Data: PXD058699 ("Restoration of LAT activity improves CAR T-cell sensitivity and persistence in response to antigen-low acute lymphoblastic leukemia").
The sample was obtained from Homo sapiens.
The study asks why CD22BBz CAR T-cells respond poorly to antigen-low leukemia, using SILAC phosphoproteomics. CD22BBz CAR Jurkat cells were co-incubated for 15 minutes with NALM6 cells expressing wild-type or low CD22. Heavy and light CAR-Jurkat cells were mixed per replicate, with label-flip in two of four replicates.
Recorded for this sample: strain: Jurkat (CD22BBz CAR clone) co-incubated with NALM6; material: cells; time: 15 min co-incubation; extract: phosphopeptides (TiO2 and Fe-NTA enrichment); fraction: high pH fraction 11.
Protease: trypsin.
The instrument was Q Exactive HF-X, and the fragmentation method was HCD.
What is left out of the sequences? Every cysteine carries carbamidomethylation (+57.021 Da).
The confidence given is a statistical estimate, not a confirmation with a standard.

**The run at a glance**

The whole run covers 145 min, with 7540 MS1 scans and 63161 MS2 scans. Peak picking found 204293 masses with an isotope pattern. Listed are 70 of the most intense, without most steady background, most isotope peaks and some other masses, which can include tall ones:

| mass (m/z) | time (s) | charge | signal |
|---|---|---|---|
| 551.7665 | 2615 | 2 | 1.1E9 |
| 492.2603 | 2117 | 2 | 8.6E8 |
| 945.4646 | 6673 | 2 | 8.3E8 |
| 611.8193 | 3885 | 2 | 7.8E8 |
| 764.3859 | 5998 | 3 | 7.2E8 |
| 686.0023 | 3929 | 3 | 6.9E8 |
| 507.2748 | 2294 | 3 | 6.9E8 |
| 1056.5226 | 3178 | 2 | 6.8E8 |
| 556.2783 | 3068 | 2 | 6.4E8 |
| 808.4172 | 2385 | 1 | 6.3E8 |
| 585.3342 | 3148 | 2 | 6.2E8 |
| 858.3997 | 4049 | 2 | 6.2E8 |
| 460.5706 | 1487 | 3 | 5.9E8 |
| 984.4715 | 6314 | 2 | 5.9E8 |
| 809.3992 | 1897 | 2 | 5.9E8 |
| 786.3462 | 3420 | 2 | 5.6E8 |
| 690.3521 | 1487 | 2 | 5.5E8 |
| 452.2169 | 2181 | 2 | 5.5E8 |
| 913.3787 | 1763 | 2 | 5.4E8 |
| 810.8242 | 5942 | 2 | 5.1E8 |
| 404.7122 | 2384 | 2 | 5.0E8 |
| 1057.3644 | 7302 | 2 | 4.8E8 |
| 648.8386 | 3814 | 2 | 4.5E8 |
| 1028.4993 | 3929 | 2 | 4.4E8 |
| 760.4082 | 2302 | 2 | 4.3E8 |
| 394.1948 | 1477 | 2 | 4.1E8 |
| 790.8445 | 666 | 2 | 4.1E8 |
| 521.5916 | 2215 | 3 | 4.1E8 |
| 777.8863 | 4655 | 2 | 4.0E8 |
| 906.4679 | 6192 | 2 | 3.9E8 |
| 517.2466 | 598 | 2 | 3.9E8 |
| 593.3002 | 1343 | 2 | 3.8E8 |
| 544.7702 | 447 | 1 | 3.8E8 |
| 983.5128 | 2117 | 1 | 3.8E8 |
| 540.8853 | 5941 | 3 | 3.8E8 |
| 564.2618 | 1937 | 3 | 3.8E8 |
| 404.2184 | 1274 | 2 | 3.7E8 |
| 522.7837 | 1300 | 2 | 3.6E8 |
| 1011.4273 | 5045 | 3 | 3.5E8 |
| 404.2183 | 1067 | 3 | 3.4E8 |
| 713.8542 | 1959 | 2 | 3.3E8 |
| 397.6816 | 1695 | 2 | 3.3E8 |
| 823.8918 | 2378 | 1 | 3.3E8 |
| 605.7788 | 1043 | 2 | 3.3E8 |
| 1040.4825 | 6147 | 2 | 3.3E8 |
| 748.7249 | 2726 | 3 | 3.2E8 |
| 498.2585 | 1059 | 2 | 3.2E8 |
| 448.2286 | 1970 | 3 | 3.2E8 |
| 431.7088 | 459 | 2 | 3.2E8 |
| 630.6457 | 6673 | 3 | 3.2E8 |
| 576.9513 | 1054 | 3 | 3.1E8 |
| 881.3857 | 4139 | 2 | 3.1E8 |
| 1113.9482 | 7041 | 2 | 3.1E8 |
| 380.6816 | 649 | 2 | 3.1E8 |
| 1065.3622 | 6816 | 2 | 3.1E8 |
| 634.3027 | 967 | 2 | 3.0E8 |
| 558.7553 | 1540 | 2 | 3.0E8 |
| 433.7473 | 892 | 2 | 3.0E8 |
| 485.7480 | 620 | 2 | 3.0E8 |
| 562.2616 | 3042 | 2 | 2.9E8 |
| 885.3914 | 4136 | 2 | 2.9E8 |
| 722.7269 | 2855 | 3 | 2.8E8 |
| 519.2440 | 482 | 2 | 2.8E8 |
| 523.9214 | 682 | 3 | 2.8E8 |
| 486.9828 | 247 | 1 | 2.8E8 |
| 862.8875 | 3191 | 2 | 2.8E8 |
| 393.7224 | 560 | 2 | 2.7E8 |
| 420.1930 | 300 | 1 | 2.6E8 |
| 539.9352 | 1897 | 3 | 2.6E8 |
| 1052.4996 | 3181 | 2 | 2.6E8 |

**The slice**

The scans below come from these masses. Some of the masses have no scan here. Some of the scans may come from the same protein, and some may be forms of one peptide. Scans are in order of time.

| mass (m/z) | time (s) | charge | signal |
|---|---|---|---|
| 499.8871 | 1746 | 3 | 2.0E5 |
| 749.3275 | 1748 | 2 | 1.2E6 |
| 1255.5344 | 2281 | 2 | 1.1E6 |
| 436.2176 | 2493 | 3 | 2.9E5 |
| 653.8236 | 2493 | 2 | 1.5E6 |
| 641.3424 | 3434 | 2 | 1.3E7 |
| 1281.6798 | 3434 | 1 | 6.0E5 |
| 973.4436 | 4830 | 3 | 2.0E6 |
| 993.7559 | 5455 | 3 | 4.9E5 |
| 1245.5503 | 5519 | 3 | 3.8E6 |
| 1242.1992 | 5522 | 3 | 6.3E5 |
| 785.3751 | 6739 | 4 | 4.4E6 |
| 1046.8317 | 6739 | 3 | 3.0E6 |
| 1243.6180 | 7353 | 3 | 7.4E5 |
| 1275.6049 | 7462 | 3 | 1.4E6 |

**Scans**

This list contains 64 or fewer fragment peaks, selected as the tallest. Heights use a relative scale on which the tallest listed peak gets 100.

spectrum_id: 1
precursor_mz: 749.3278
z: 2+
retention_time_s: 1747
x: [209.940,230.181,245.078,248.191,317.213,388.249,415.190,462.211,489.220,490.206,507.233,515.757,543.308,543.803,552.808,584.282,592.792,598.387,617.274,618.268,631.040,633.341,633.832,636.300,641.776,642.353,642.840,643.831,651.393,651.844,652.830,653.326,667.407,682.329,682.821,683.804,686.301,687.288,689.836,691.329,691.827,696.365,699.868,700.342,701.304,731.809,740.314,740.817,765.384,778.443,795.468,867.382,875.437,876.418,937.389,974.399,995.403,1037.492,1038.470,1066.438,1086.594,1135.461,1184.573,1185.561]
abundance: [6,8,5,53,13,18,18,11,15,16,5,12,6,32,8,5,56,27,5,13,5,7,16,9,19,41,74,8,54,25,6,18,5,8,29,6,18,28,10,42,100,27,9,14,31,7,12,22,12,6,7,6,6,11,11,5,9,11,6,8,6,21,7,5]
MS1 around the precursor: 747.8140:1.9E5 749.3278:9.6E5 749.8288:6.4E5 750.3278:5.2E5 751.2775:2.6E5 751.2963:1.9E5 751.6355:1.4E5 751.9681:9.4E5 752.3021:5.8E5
Top candidate: QSPGHQS[Phospho]PLAS[Phospho]PK[Label:2H(4)]
P(correct): 0.99
Ion assignments: 230.18 = y2-18, 248.19 = y2, 317.21 = y3-98, 388.25 = y4-98, 415.19 = y3, 489.22 = b5-18, 490.21 = b5-17, 507.23 = b5, 515.76 = y9-98^2, 592.79 = y11-98^2, 598.39 = y6-98, 618.27 = b6-17, 641.78 = y11^2, 696.37 = y6, 700.34 = precursor-98^2, 740.82 = precursor-17^2, 765.38 = y7-98, 974.40 = y8-17, 995.40 = b9-17, 1066.44 = b10-17, 1184.57 = y11-98

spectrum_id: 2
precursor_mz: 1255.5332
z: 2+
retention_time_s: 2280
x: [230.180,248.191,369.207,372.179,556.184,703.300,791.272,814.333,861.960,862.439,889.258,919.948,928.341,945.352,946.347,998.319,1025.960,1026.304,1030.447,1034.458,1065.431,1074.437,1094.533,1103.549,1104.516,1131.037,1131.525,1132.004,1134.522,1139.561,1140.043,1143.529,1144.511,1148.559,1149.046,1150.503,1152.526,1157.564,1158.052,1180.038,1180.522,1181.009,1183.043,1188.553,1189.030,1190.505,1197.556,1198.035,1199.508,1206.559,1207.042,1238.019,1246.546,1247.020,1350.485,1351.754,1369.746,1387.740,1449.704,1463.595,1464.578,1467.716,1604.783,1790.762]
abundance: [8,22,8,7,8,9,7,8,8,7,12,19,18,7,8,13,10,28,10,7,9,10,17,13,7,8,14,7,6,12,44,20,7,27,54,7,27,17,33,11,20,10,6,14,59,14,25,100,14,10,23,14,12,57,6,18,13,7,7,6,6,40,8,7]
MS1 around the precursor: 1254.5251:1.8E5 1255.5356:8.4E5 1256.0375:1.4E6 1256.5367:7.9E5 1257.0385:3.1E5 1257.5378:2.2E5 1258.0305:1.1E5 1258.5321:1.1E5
Top candidate: QESCS[Phospho]PHHPQVLAQQGSGSS[Phospho]PK[Label:2H(4)]
P(correct): 0.60
Runners-up: QES[Phospho]CSPHHPQVLAQQGSGSS[Phospho]PK[Label:2H(4)] 0.10; QESCS[Phospho]PHHPQVLAQQGSGS[Phospho]SPK[Label:2H(4)] 0.05; QESCS[Phospho]PHHPQVLAQQGS[Phospho]GSSPK[Label:2H(4)] 0.05
Too few site-determining ions to place the modification firmly.
Ion assignments for the leading candidate: 230.18 = y2-18, 248.19 = y2, 372.18 = internal-PHH, 703.30 = y7, 814.33 = y8-17, 889.26 = b7-17, 919.95 = y17^2, 945.35 = b8-98, 1026.30 = b8-17, 1030.45 = y10, 1034.46 = y19-98^2, 1074.44 = y19-18^2, 1143.53 = y11, 1206.56 = precursor-98^2, 1246.55 = precursor-18^2, 1247.02 = precursor-17^2, 1350.49 = b11-17, 1369.75 = y14-98, 1449.70 = y14-18, 1463.60 = b12-17, 1467.72 = y14, 1604.78 = y15, 1790.76 = b15-17

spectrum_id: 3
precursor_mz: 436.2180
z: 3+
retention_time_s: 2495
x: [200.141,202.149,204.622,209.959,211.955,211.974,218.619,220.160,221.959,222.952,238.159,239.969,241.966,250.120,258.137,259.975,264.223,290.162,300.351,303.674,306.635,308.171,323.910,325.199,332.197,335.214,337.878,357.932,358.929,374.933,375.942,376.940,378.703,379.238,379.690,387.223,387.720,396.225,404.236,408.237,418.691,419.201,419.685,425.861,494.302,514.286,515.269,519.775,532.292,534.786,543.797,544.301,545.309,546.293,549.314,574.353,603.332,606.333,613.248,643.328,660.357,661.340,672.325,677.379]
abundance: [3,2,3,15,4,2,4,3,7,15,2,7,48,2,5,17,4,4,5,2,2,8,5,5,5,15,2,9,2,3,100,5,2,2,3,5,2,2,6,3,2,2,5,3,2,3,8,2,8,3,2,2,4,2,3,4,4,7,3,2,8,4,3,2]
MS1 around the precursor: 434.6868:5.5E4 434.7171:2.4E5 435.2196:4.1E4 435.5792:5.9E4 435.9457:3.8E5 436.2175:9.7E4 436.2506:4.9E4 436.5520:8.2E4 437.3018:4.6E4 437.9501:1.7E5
Top candidate: HGLQLGAQS[Phospho]PGR[Label:13C(6)]
P(correct): 0.99
Ion assignments: 218.62 = b4^2, 238.16 = y2, 290.16 = b3-18, 303.67 = b6^2, 306.64 = y5-18^2, 308.17 = b3, 335.21 = y3, 387.22 = y8-98^2, 404.24 = y4-98, 419.20 = b4-17, 532.29 = b5-17, 549.31 = b5, 603.33 = y6-98, 606.33 = b6, 613.25 = y5-17, 660.36 = b7-17, 677.38 = b7

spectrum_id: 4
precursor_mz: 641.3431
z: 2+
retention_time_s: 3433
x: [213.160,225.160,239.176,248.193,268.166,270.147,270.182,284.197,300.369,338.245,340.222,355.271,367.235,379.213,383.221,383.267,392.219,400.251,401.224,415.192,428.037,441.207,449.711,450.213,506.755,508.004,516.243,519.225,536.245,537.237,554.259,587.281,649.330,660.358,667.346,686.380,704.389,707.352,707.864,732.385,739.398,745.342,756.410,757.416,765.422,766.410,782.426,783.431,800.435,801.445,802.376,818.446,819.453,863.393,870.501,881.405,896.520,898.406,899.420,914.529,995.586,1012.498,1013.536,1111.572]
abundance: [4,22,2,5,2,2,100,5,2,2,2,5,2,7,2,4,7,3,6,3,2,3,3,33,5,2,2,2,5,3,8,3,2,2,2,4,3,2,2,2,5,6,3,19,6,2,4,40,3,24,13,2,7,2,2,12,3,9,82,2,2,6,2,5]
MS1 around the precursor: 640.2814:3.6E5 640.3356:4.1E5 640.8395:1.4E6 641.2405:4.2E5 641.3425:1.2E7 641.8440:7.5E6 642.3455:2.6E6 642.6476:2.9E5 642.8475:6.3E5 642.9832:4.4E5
Top candidate: AVVLPGGTATS[Phospho]PK[Label:2H(4)]
P(correct): 0.98
Ion assignments: 213.16 = internal-VL, 248.19 = y2, 268.17 = internal-LPG, 270.18 = b3, 355.27 = a4, 367.24 = internal-VLPG, 383.27 = b4, 401.22 = y9-98^2, 415.19 = y3, 441.21 = y9-18^2, 450.21 = y9^2, 506.76 = y10^2, 516.24 = y4, 587.28 = y5, 704.39 = y8-98, 745.34 = y7, 801.45 = y9-98, 802.38 = y8, 881.41 = y9-18, 899.42 = y9, 914.53 = y10-98, 1012.50 = y10, 1111.57 = y11

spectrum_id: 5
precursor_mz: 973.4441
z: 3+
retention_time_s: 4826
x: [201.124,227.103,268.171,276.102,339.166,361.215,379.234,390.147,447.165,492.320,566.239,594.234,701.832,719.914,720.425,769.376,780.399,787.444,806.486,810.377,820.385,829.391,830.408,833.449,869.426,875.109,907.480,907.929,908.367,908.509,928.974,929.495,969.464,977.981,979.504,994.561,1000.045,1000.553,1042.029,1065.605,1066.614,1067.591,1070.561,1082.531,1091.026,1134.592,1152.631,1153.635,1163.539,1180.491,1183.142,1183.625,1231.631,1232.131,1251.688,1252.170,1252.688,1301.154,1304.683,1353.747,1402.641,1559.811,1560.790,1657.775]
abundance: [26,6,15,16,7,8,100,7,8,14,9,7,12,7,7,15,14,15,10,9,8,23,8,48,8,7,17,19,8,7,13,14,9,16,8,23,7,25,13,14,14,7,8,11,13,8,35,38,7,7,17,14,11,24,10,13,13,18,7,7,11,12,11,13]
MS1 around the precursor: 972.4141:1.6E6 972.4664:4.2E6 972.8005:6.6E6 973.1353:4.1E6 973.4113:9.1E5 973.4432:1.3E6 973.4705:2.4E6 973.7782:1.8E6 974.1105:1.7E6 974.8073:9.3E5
Top candidate: M[Oxidation]QNGFGSPEPSLPGTPHS[Phospho]PAPPSGGTWK[Label:2H(4)]
P(correct): 0.90
Ion assignments: 276.10 = b2, 339.17 = internal-PPSG, 390.15 = b3, 447.17 = b4, 566.24 = a5, 594.23 = b5, 701.83 = y13^2, 780.40 = y16-98^2, 820.39 = y16-18^2, 829.39 = y16^2, 833.45 = y8, 928.97 = y19-98^2, 969.46 = y19-17^2, 977.98 = y19^2, 1042.03 = y21-98^2, 1070.56 = y11-98, 1091.03 = y21^2, 1163.54 = b24-98^2, 1304.68 = y13-98, 1402.64 = y13, 1559.81 = y16-98, 1657.78 = y16

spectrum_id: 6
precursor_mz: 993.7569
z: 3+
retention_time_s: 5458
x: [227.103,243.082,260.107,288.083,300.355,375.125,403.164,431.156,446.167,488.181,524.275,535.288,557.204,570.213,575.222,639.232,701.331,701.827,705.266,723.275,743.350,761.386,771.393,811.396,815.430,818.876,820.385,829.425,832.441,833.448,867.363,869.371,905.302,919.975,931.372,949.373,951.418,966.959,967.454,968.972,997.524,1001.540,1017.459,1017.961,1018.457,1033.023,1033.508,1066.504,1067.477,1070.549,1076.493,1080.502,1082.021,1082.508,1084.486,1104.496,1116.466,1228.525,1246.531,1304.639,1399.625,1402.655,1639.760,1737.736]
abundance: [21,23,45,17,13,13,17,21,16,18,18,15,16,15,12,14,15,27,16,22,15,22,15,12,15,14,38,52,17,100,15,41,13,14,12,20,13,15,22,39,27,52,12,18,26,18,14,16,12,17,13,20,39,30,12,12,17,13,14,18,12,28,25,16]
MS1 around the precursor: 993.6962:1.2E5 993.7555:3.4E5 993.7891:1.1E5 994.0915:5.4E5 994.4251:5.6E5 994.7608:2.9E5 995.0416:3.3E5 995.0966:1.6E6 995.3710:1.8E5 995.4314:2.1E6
Top candidate: MQN[Deamidated]GFGSPEPSLPGT[Phospho]PHS[Phospho]PAPPSGGTWK
P(correct): 0.60
Ion assignments: 243.08 = b2-17, 260.11 = b2, 524.28 = internal-PEPSL, 570.21 = internal-PGT[Phospho]PH, 705.27 = b7-18, 723.28 = b7, 811.40 = y8-18, 829.43 = y8, 867.36 = y16^2, 931.37 = b9-18, 949.37 = b9, 966.96 = y19-98^2, 967.45 = y19-98^2+i, 997.52 = y10, 1228.53 = b12-18, 1246.53 = b12

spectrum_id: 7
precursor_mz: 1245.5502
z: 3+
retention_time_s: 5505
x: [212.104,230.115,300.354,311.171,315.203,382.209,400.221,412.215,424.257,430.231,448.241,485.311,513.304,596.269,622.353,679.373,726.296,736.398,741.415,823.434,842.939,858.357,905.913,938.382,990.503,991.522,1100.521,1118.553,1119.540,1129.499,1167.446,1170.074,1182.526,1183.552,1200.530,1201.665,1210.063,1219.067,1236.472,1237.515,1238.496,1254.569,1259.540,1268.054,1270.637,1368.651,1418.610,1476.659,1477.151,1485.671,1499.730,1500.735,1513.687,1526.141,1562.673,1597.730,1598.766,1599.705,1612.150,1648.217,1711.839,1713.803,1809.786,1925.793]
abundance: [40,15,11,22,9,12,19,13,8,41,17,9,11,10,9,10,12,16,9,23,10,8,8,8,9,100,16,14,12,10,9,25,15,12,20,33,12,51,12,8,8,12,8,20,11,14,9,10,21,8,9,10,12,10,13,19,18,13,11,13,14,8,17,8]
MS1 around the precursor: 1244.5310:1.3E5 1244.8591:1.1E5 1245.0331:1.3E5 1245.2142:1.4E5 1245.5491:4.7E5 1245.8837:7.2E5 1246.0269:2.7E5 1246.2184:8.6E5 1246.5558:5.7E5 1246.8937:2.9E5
Top candidate: ASALGLGDGEEEAPPS[Phospho]R[Label:13C(6)]SDPDGGDS[Phospho]PLPASGGPLTCK[Label:2H(4)]
P(correct): 0.55
Runners-up: ASALGLGDGEEEAPPSR[Label:13C(6)]S[Phospho]DPDGGDS[Phospho]PLPASGGPLTCK[Label:2H(4)] 0.45
Too few site-determining ions to place the modification firmly.
Ion assignments for the leading candidate: 212.10 = b3-18, 230.12 = b3, 311.17 = y2, 382.21 = b5-18, 400.22 = b5, 412.22 = y3, 485.31 = a6, 513.30 = b6, 622.35 = y5, 679.37 = y6, 726.30 = internal-PPS[Phospho]R[Label:13C(6)]SD, 736.40 = y7, 823.43 = y8, 905.91 = b18^2, 991.52 = y10, 1129.50 = b12, 1182.53 = b13-18, 1200.53 = b13, 1201.67 = y12, 1219.07 = y24-98^2, 1254.57 = y25-98^2, 1259.54 = y24-17^2, 1268.05 = y24^2, 1368.65 = y13, 1476.66 = y29-98^2, 1477.15 = y29-98^2+i, 1499.73 = y16-98, 1500.74 = y16-98+i, 1562.67 = y31-98^2, 1597.73 = y16, 1711.84 = y18-98, 1809.79 = y18, 1925.79 = b19

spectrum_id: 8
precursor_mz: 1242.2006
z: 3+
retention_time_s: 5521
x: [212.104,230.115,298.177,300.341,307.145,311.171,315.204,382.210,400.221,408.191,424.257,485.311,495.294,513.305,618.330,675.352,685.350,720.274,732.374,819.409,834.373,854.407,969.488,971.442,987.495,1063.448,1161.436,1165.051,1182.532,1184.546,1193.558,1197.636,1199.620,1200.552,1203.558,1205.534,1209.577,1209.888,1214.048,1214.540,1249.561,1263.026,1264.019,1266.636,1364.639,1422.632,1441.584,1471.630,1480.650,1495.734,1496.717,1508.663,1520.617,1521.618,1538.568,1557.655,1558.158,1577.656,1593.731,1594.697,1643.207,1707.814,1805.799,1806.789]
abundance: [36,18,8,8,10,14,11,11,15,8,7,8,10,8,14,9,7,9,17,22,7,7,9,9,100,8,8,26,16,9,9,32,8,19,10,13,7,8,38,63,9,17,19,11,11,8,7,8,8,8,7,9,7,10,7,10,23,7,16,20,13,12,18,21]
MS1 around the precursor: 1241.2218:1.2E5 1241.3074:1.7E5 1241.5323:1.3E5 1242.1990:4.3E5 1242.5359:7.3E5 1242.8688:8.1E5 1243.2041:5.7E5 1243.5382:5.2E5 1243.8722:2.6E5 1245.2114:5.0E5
Top candidate: ASALGLGDGEEEAPPS[Phospho]RSDPDGGDS[Phospho]PLPASGGPLTCK
P(correct): 0.55
Runners-up: ASALGLGDGEEEAPPSRS[Phospho]DPDGGDS[Phospho]PLPASGGPLTCK 0.45
Too few site-determining ions to place the modification firmly.
Ion assignments for the leading candidate: 212.10 = b3-18, 230.12 = b3, 307.15 = y2, 382.21 = b5-18, 400.22 = b5, 408.19 = y3, 485.31 = a6, 495.29 = b6-18, 513.31 = b6, 618.33 = y5, 675.35 = y6, 685.35 = b8, 720.27 = internal-PPS[Phospho]RSD, 732.37 = y7, 819.41 = y8, 854.41 = y18-98^2, 969.49 = y10-18, 987.50 = y10, 1182.53 = b13-18, 1197.64 = y12, 1200.55 = b13, 1214.05 = y24-98^2, 1214.54 = y24-98^2+i, 1249.56 = y25-98^2, 1263.03 = y24^2, 1264.02 = b26-98^2, 1364.64 = y13, 1471.63 = y29-98^2, 1495.73 = y16-98, 1520.62 = y29^2, 1557.66 = y31-98^2, 1558.16 = y31-98^2+i, 1707.81 = y18-98, 1805.80 = y18, 1806.79 = y18+i

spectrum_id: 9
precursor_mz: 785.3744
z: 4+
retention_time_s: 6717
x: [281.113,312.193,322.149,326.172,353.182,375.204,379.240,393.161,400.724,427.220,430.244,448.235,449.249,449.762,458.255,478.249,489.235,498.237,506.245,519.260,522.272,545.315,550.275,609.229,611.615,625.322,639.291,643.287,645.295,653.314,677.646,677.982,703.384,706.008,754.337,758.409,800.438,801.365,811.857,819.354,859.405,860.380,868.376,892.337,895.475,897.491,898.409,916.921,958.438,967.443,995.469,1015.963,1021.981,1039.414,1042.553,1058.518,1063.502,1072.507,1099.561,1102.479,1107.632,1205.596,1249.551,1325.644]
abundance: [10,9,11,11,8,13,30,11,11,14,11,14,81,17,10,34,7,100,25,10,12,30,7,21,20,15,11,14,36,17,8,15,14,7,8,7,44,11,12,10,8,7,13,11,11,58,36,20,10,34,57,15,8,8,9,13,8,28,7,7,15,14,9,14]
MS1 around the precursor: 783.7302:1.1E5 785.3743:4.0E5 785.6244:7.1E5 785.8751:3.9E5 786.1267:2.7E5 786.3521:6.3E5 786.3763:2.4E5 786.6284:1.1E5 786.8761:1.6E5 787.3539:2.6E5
Top candidate: TPLDLFAHFGPEPGDHSDPLPPSAPS[Phospho]PTR[Label:13C(6)]
P(correct): 0.98
Ion assignments: 312.19 = b3, 322.15 = y5^2, 326.17 = internal-PLD, 353.18 = internal-PPSA, 379.24 = y3, 400.72 = y8-98^2, 427.22 = b4, 448.24 = b8^2, 449.25 = y9-98^2, 489.24 = y9-18^2, 498.24 = y9^2, 545.32 = y5-98, 550.28 = b10^2, 609.23 = internal-PGDHSD, 643.29 = y5, 645.30 = b18^3, 677.65 = b19^3, 677.98 = b19^3+i, 703.38 = y7-98, 758.41 = b7, 800.44 = y8-98, 801.37 = y7, 895.48 = b8, 897.49 = y9-98, 898.41 = y8, 958.44 = b18-18^2, 967.44 = b18^2, 995.47 = y9, 1015.96 = b19^2, 1042.55 = b9, 1063.50 = b20-18^2, 1072.51 = b20^2, 1099.56 = b10, 1107.63 = y11-98, 1205.60 = y11, 1325.64 = b12

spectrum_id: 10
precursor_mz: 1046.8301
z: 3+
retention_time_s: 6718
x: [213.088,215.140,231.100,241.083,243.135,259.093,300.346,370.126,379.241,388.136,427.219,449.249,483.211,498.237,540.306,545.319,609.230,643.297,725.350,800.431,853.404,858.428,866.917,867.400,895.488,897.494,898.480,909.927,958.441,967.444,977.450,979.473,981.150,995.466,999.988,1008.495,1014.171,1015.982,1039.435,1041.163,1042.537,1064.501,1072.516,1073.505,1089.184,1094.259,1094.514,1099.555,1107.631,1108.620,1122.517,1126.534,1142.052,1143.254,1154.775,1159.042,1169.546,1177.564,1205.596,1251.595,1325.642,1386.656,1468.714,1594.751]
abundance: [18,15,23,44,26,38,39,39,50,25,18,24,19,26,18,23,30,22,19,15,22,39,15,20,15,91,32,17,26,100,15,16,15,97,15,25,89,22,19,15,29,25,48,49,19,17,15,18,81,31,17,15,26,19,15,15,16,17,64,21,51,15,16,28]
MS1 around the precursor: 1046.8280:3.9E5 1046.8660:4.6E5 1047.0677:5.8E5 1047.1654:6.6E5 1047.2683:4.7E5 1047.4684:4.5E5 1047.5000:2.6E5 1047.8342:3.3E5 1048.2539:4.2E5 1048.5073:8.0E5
The same neutral mass as scan 9, in a different charge state and at about the same time. Recurring here: scan 9's b18^2, b19^2, b20^2, y3, y5, y9, y9^2 and y11.
Top candidate: TPLDLFAHFGPEPGDHSDPLPPSAPS[Phospho]PTR[Label:13C(6)]
P(correct): 0.98
Ion assignments: 213.09 = internal-DP, 379.24 = y3, 427.22 = b4, 449.25 = y9-98^2, 498.24 = y9^2, 540.31 = b5, 545.32 = y5-98, 609.23 = internal-PGDHSD, 643.30 = y5, 800.43 = y8-98, 858.43 = y17-98^2, 897.49 = y9-98, 909.93 = b17^2, 958.44 = b18-18^2, 967.44 = b18^2, 977.45 = y9-18, 995.47 = y9, 999.99 = y20-98^2, 1014.17 = precursor-98^3, 1015.98 = b19^2, 1041.16 = precursor-17^3, 1042.54 = b9, 1072.52 = b20^2, 1073.51 = y21-98^2, 1099.56 = b10, 1107.63 = y11-98, 1122.52 = y21^2, 1142.05 = y22-98^2, 1169.55 = b22^2, 1177.56 = y23-98^2, 1205.60 = y11, 1325.64 = b12, 1594.75 = b15

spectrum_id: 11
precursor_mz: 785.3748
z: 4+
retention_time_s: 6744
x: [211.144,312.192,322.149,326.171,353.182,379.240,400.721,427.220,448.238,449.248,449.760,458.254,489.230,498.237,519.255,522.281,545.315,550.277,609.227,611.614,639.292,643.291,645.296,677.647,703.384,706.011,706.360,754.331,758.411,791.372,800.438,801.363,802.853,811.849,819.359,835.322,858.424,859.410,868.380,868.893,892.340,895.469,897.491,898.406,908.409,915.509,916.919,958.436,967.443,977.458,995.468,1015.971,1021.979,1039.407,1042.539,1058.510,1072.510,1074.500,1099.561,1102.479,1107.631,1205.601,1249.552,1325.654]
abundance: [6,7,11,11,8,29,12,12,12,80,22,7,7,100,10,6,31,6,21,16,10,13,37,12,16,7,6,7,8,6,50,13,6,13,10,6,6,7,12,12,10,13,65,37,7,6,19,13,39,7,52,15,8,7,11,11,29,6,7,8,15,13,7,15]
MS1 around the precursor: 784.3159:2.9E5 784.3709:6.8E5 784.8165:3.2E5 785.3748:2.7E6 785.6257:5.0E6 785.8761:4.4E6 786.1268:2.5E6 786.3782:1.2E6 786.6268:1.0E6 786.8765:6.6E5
Same precursor as scan 9 and at about the same time. The peaks in common include that scan's y3, y5, y5^2, y7, y8, y9, y9^2 and y11.
Top candidate: TPLDLFAHFGPEPGDHSDPLPPSAPS[Phospho]PTR[Label:13C(6)]
P(correct): 0.98
Ion assignments: 211.14 = internal-PL, 312.19 = b3, 322.15 = y5^2, 326.17 = internal-PLD, 353.18 = internal-PPSA, 379.24 = y3, 400.72 = y8-98^2, 427.22 = b4, 448.24 = b8^2, 449.25 = y9-98^2, 489.23 = y9-18^2, 498.24 = y9^2, 545.32 = y5-98, 609.23 = internal-PGDHSD, 643.29 = y5, 645.30 = b18^3, 677.65 = b19^3, 703.38 = y7-98, 758.41 = b7, 800.44 = y8-98, 801.36 = y7, 858.42 = y17-98^2, 895.47 = b8, 897.49 = y9-98, 898.41 = y8, 958.44 = b18-18^2, 967.44 = b18^2, 977.46 = y9-18, 995.47 = y9, 1015.97 = b19^2, 1042.54 = b9, 1072.51 = b20^2, 1099.56 = b10, 1107.63 = y11-98, 1205.60 = y11, 1325.65 = b12

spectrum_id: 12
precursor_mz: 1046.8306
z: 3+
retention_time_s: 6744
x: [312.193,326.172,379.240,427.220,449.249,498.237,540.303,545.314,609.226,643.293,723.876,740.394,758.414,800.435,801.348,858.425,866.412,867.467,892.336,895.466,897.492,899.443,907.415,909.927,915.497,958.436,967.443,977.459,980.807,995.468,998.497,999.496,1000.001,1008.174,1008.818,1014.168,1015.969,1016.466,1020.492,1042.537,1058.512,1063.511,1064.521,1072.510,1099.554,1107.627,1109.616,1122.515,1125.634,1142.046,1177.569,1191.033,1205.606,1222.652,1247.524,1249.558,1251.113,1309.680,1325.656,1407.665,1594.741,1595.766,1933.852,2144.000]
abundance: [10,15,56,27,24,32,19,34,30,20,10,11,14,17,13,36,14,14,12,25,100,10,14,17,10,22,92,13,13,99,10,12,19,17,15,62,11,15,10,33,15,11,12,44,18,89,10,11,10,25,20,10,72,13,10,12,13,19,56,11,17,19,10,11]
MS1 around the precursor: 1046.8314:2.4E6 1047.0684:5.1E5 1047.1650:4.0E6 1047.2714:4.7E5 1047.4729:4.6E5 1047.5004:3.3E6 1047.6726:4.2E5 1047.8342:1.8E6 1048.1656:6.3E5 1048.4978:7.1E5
Same neutral mass as scan 11, at another charge and at about the same time. The peaks in common include scan 11's b18^2, b19^2, b20^2, y3, y5, y9, y9^2 and y11.
Top candidate: TPLDLFAHFGPEPGDHSDPLPPSAPS[Phospho]PTR[Label:13C(6)]
P(correct): 0.98
Ion assignments: 312.19 = b3, 326.17 = internal-PLD, 379.24 = y3, 427.22 = b4, 449.25 = y9-98^2, 498.24 = y9^2, 540.30 = b5, 545.31 = y5-98, 609.23 = internal-PGDHSD, 643.29 = y5, 723.88 = y14-98^2, 740.39 = b7-18, 758.41 = b7, 800.44 = y8-98, 858.43 = y17-98^2, 866.41 = b16^2, 895.47 = b8, 897.49 = y9-98, 907.42 = y17^2, 909.93 = b17^2, 958.44 = b18-18^2, 967.44 = b18^2, 977.46 = y9-18, 995.47 = y9, 1014.17 = precursor-98^3, 1015.97 = b19^2, 1016.47 = b19^2+i, 1042.54 = b9, 1063.51 = b20-18^2, 1072.51 = b20^2, 1099.55 = b10, 1107.63 = y11-98, 1122.52 = y21^2, 1142.05 = y22-98^2, 1177.57 = y23-98^2, 1191.03 = y22^2, 1205.61 = y11, 1222.65 = y12-98, 1251.11 = y24-98^2, 1309.68 = y13-98, 1325.66 = b12, 1407.67 = y13, 2144.00 = b20

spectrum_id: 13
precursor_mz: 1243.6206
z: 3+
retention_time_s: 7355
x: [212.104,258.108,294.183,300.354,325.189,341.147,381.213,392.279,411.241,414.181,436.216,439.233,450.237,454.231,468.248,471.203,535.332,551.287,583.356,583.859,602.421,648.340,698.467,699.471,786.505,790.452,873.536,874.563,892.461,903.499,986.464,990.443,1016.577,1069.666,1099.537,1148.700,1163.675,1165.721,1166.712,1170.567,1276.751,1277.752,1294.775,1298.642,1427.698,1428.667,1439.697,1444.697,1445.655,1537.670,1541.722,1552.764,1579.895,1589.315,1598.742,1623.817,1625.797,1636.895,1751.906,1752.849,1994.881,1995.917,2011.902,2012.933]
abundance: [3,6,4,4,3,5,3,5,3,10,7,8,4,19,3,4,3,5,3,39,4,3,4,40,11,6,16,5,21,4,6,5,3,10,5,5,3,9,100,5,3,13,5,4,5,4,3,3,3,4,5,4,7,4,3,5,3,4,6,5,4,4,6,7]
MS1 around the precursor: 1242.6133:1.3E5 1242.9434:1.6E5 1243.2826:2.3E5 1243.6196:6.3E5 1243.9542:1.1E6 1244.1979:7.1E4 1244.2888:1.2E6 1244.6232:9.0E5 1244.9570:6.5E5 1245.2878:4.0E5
Top candidate: EGALT[Phospho]PPPFPSSFELAQENGPGMQPPVSSPPLGALK[Label:2H(4)]
P(correct): 0.95
Ion assignments: 212.10 = internal-GPG, 258.11 = b3, 294.18 = internal-PPV, 381.21 = internal-PPVS, 392.28 = y4, 414.18 = internal-PGMQ, 439.23 = internal-PPPF, 454.23 = b5-98, 468.25 = internal-PPVSS, 535.33 = y11^2, 551.29 = b6-98, 583.86 = y12^2, 602.42 = y6, 648.34 = b7-98, 699.47 = y7, 786.51 = y8, 790.45 = y16^2, 873.54 = y9, 892.46 = b9-98, 990.44 = b9, 1069.67 = y11, 1148.70 = y12-18, 1166.71 = y12, 1276.75 = y13-18, 1277.75 = y13-17, 1294.78 = y13, 1439.70 = b14-98, 1537.67 = b14, 1552.76 = b15-98, 1579.90 = y16, 1589.32 = y31^2, 1623.82 = b16-98, 1636.90 = y17

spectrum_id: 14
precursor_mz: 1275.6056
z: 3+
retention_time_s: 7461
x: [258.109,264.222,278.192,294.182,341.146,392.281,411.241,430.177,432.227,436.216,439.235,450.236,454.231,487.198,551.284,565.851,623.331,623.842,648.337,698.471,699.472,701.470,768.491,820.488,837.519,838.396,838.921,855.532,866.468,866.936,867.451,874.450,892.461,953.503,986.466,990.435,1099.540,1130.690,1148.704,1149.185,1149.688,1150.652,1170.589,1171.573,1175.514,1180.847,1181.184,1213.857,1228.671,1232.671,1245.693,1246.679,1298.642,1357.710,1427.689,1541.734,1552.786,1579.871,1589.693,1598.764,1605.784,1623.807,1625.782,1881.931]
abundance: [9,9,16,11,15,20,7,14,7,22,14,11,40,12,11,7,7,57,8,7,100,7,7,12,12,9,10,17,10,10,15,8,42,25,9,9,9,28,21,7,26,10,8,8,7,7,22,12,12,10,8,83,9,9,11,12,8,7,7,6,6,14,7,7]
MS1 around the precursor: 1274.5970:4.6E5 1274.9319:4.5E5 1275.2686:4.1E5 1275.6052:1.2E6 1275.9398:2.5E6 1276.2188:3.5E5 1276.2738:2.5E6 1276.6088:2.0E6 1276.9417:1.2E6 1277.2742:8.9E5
Against scan 13, this peptide measures about 95.96 Da heavier. The peaks in common include scan 13's b3, b9, y4 and y7.
Top candidate: EGALT[Phospho]PPPFPSSFELAQENGPGM[Oxidation]QPPVSS[Phospho]PPLGALK[Label:2H(4)]
P(correct): 0.85
Ion assignments: 258.11 = b3, 264.22 = y2, 294.18 = internal-PPV, 392.28 = y4, 430.18 = internal-PGM[Oxidation]Q, 439.24 = internal-PPPF, 454.23 = b5-98, 551.28 = b6-98, 623.84 = y12^2, 648.34 = b7-98, 699.47 = y7, 768.49 = y8-98, 855.53 = y9-98, 866.47 = y8, 866.94 = y17^2, 892.46 = b9-98, 953.50 = y9, 990.44 = b9, 1148.70 = y12-98, 1228.67 = y12-18, 1246.68 = y12, 1357.71 = y13-17, 1623.81 = b16-98

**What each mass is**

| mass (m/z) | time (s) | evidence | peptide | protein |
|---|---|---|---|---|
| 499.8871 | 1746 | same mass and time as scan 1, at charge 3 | QSPGHQS[Phospho]PLAS[Phospho]PK[Label:2H(4)] | ZNF687 |
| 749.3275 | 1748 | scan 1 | QSPGHQS[Phospho]PLAS[Phospho]PK[Label:2H(4)] | ZNF687 |
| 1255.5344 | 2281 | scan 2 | QESCS[Phospho]PHHPQVLAQQGSGSS[Phospho]PK[Label:2H(4)] (site uncertain) | ZNF687 |
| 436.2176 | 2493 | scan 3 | HGLQLGAQS[Phospho]PGR[Label:13C(6)] | ZNF687 |
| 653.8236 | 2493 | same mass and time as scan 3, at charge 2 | HGLQLGAQS[Phospho]PGR[Label:13C(6)] | ZNF687 |
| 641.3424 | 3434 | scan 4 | AVVLPGGTATS[Phospho]PK[Label:2H(4)] | ZNF687 |
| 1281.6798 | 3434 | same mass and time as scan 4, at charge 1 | AVVLPGGTATS[Phospho]PK[Label:2H(4)] | ZNF687 |
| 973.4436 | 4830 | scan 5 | M[Oxidation]QNGFGSPEPSLPGTPHS[Phospho]PAPPSGGTWK[Label:2H(4)] | ZNF687 |
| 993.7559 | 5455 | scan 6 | MQN[Deamidated]GFGSPEPSLPGT[Phospho]PHS[Phospho]PAPPSGGTWK (uncertain) | ZNF687, if the peptide is right |
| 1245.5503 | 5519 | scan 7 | ASALGLGDGEEEAPPS[Phospho]R[Label:13C(6)]SDPDGGDS[Phospho]PLPASGGPLTCK[Label:2H(4)] (site uncertain) | ZNF687 |
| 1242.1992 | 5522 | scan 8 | ASALGLGDGEEEAPPS[Phospho]RSDPDGGDS[Phospho]PLPASGGPLTCK (site uncertain) | ZNF687 |
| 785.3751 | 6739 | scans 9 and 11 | TPLDLFAHFGPEPGDHSDPLPPSAPS[Phospho]PTR[Label:13C(6)] | ZNF687 |
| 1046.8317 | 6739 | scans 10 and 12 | TPLDLFAHFGPEPGDHSDPLPPSAPS[Phospho]PTR[Label:13C(6)] | ZNF687 |
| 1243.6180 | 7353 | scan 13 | EGALT[Phospho]PPPFPSSFELAQENGPGMQPPVSSPPLGALK[Label:2H(4)] | ZNF687 |
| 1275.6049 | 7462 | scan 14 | EGALT[Phospho]PPPFPSSFELAQENGPGM[Oxidation]QPPVSS[Phospho]PPLGALK[Label:2H(4)] | ZNF687 |

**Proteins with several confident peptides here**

- Scans 1, 2, 3, 4, 5, 7, 8, 9, 10, 11, 12, 13 and 14: 8 peptides of Zinc finger protein 687 (ZNF687, Q8N1G0). These scans cover residues 123-150, 158-244, 265-277, 423-435, 1049-1060 and 1167-1203 of its 1237 residues. Scan 6 may belong here too.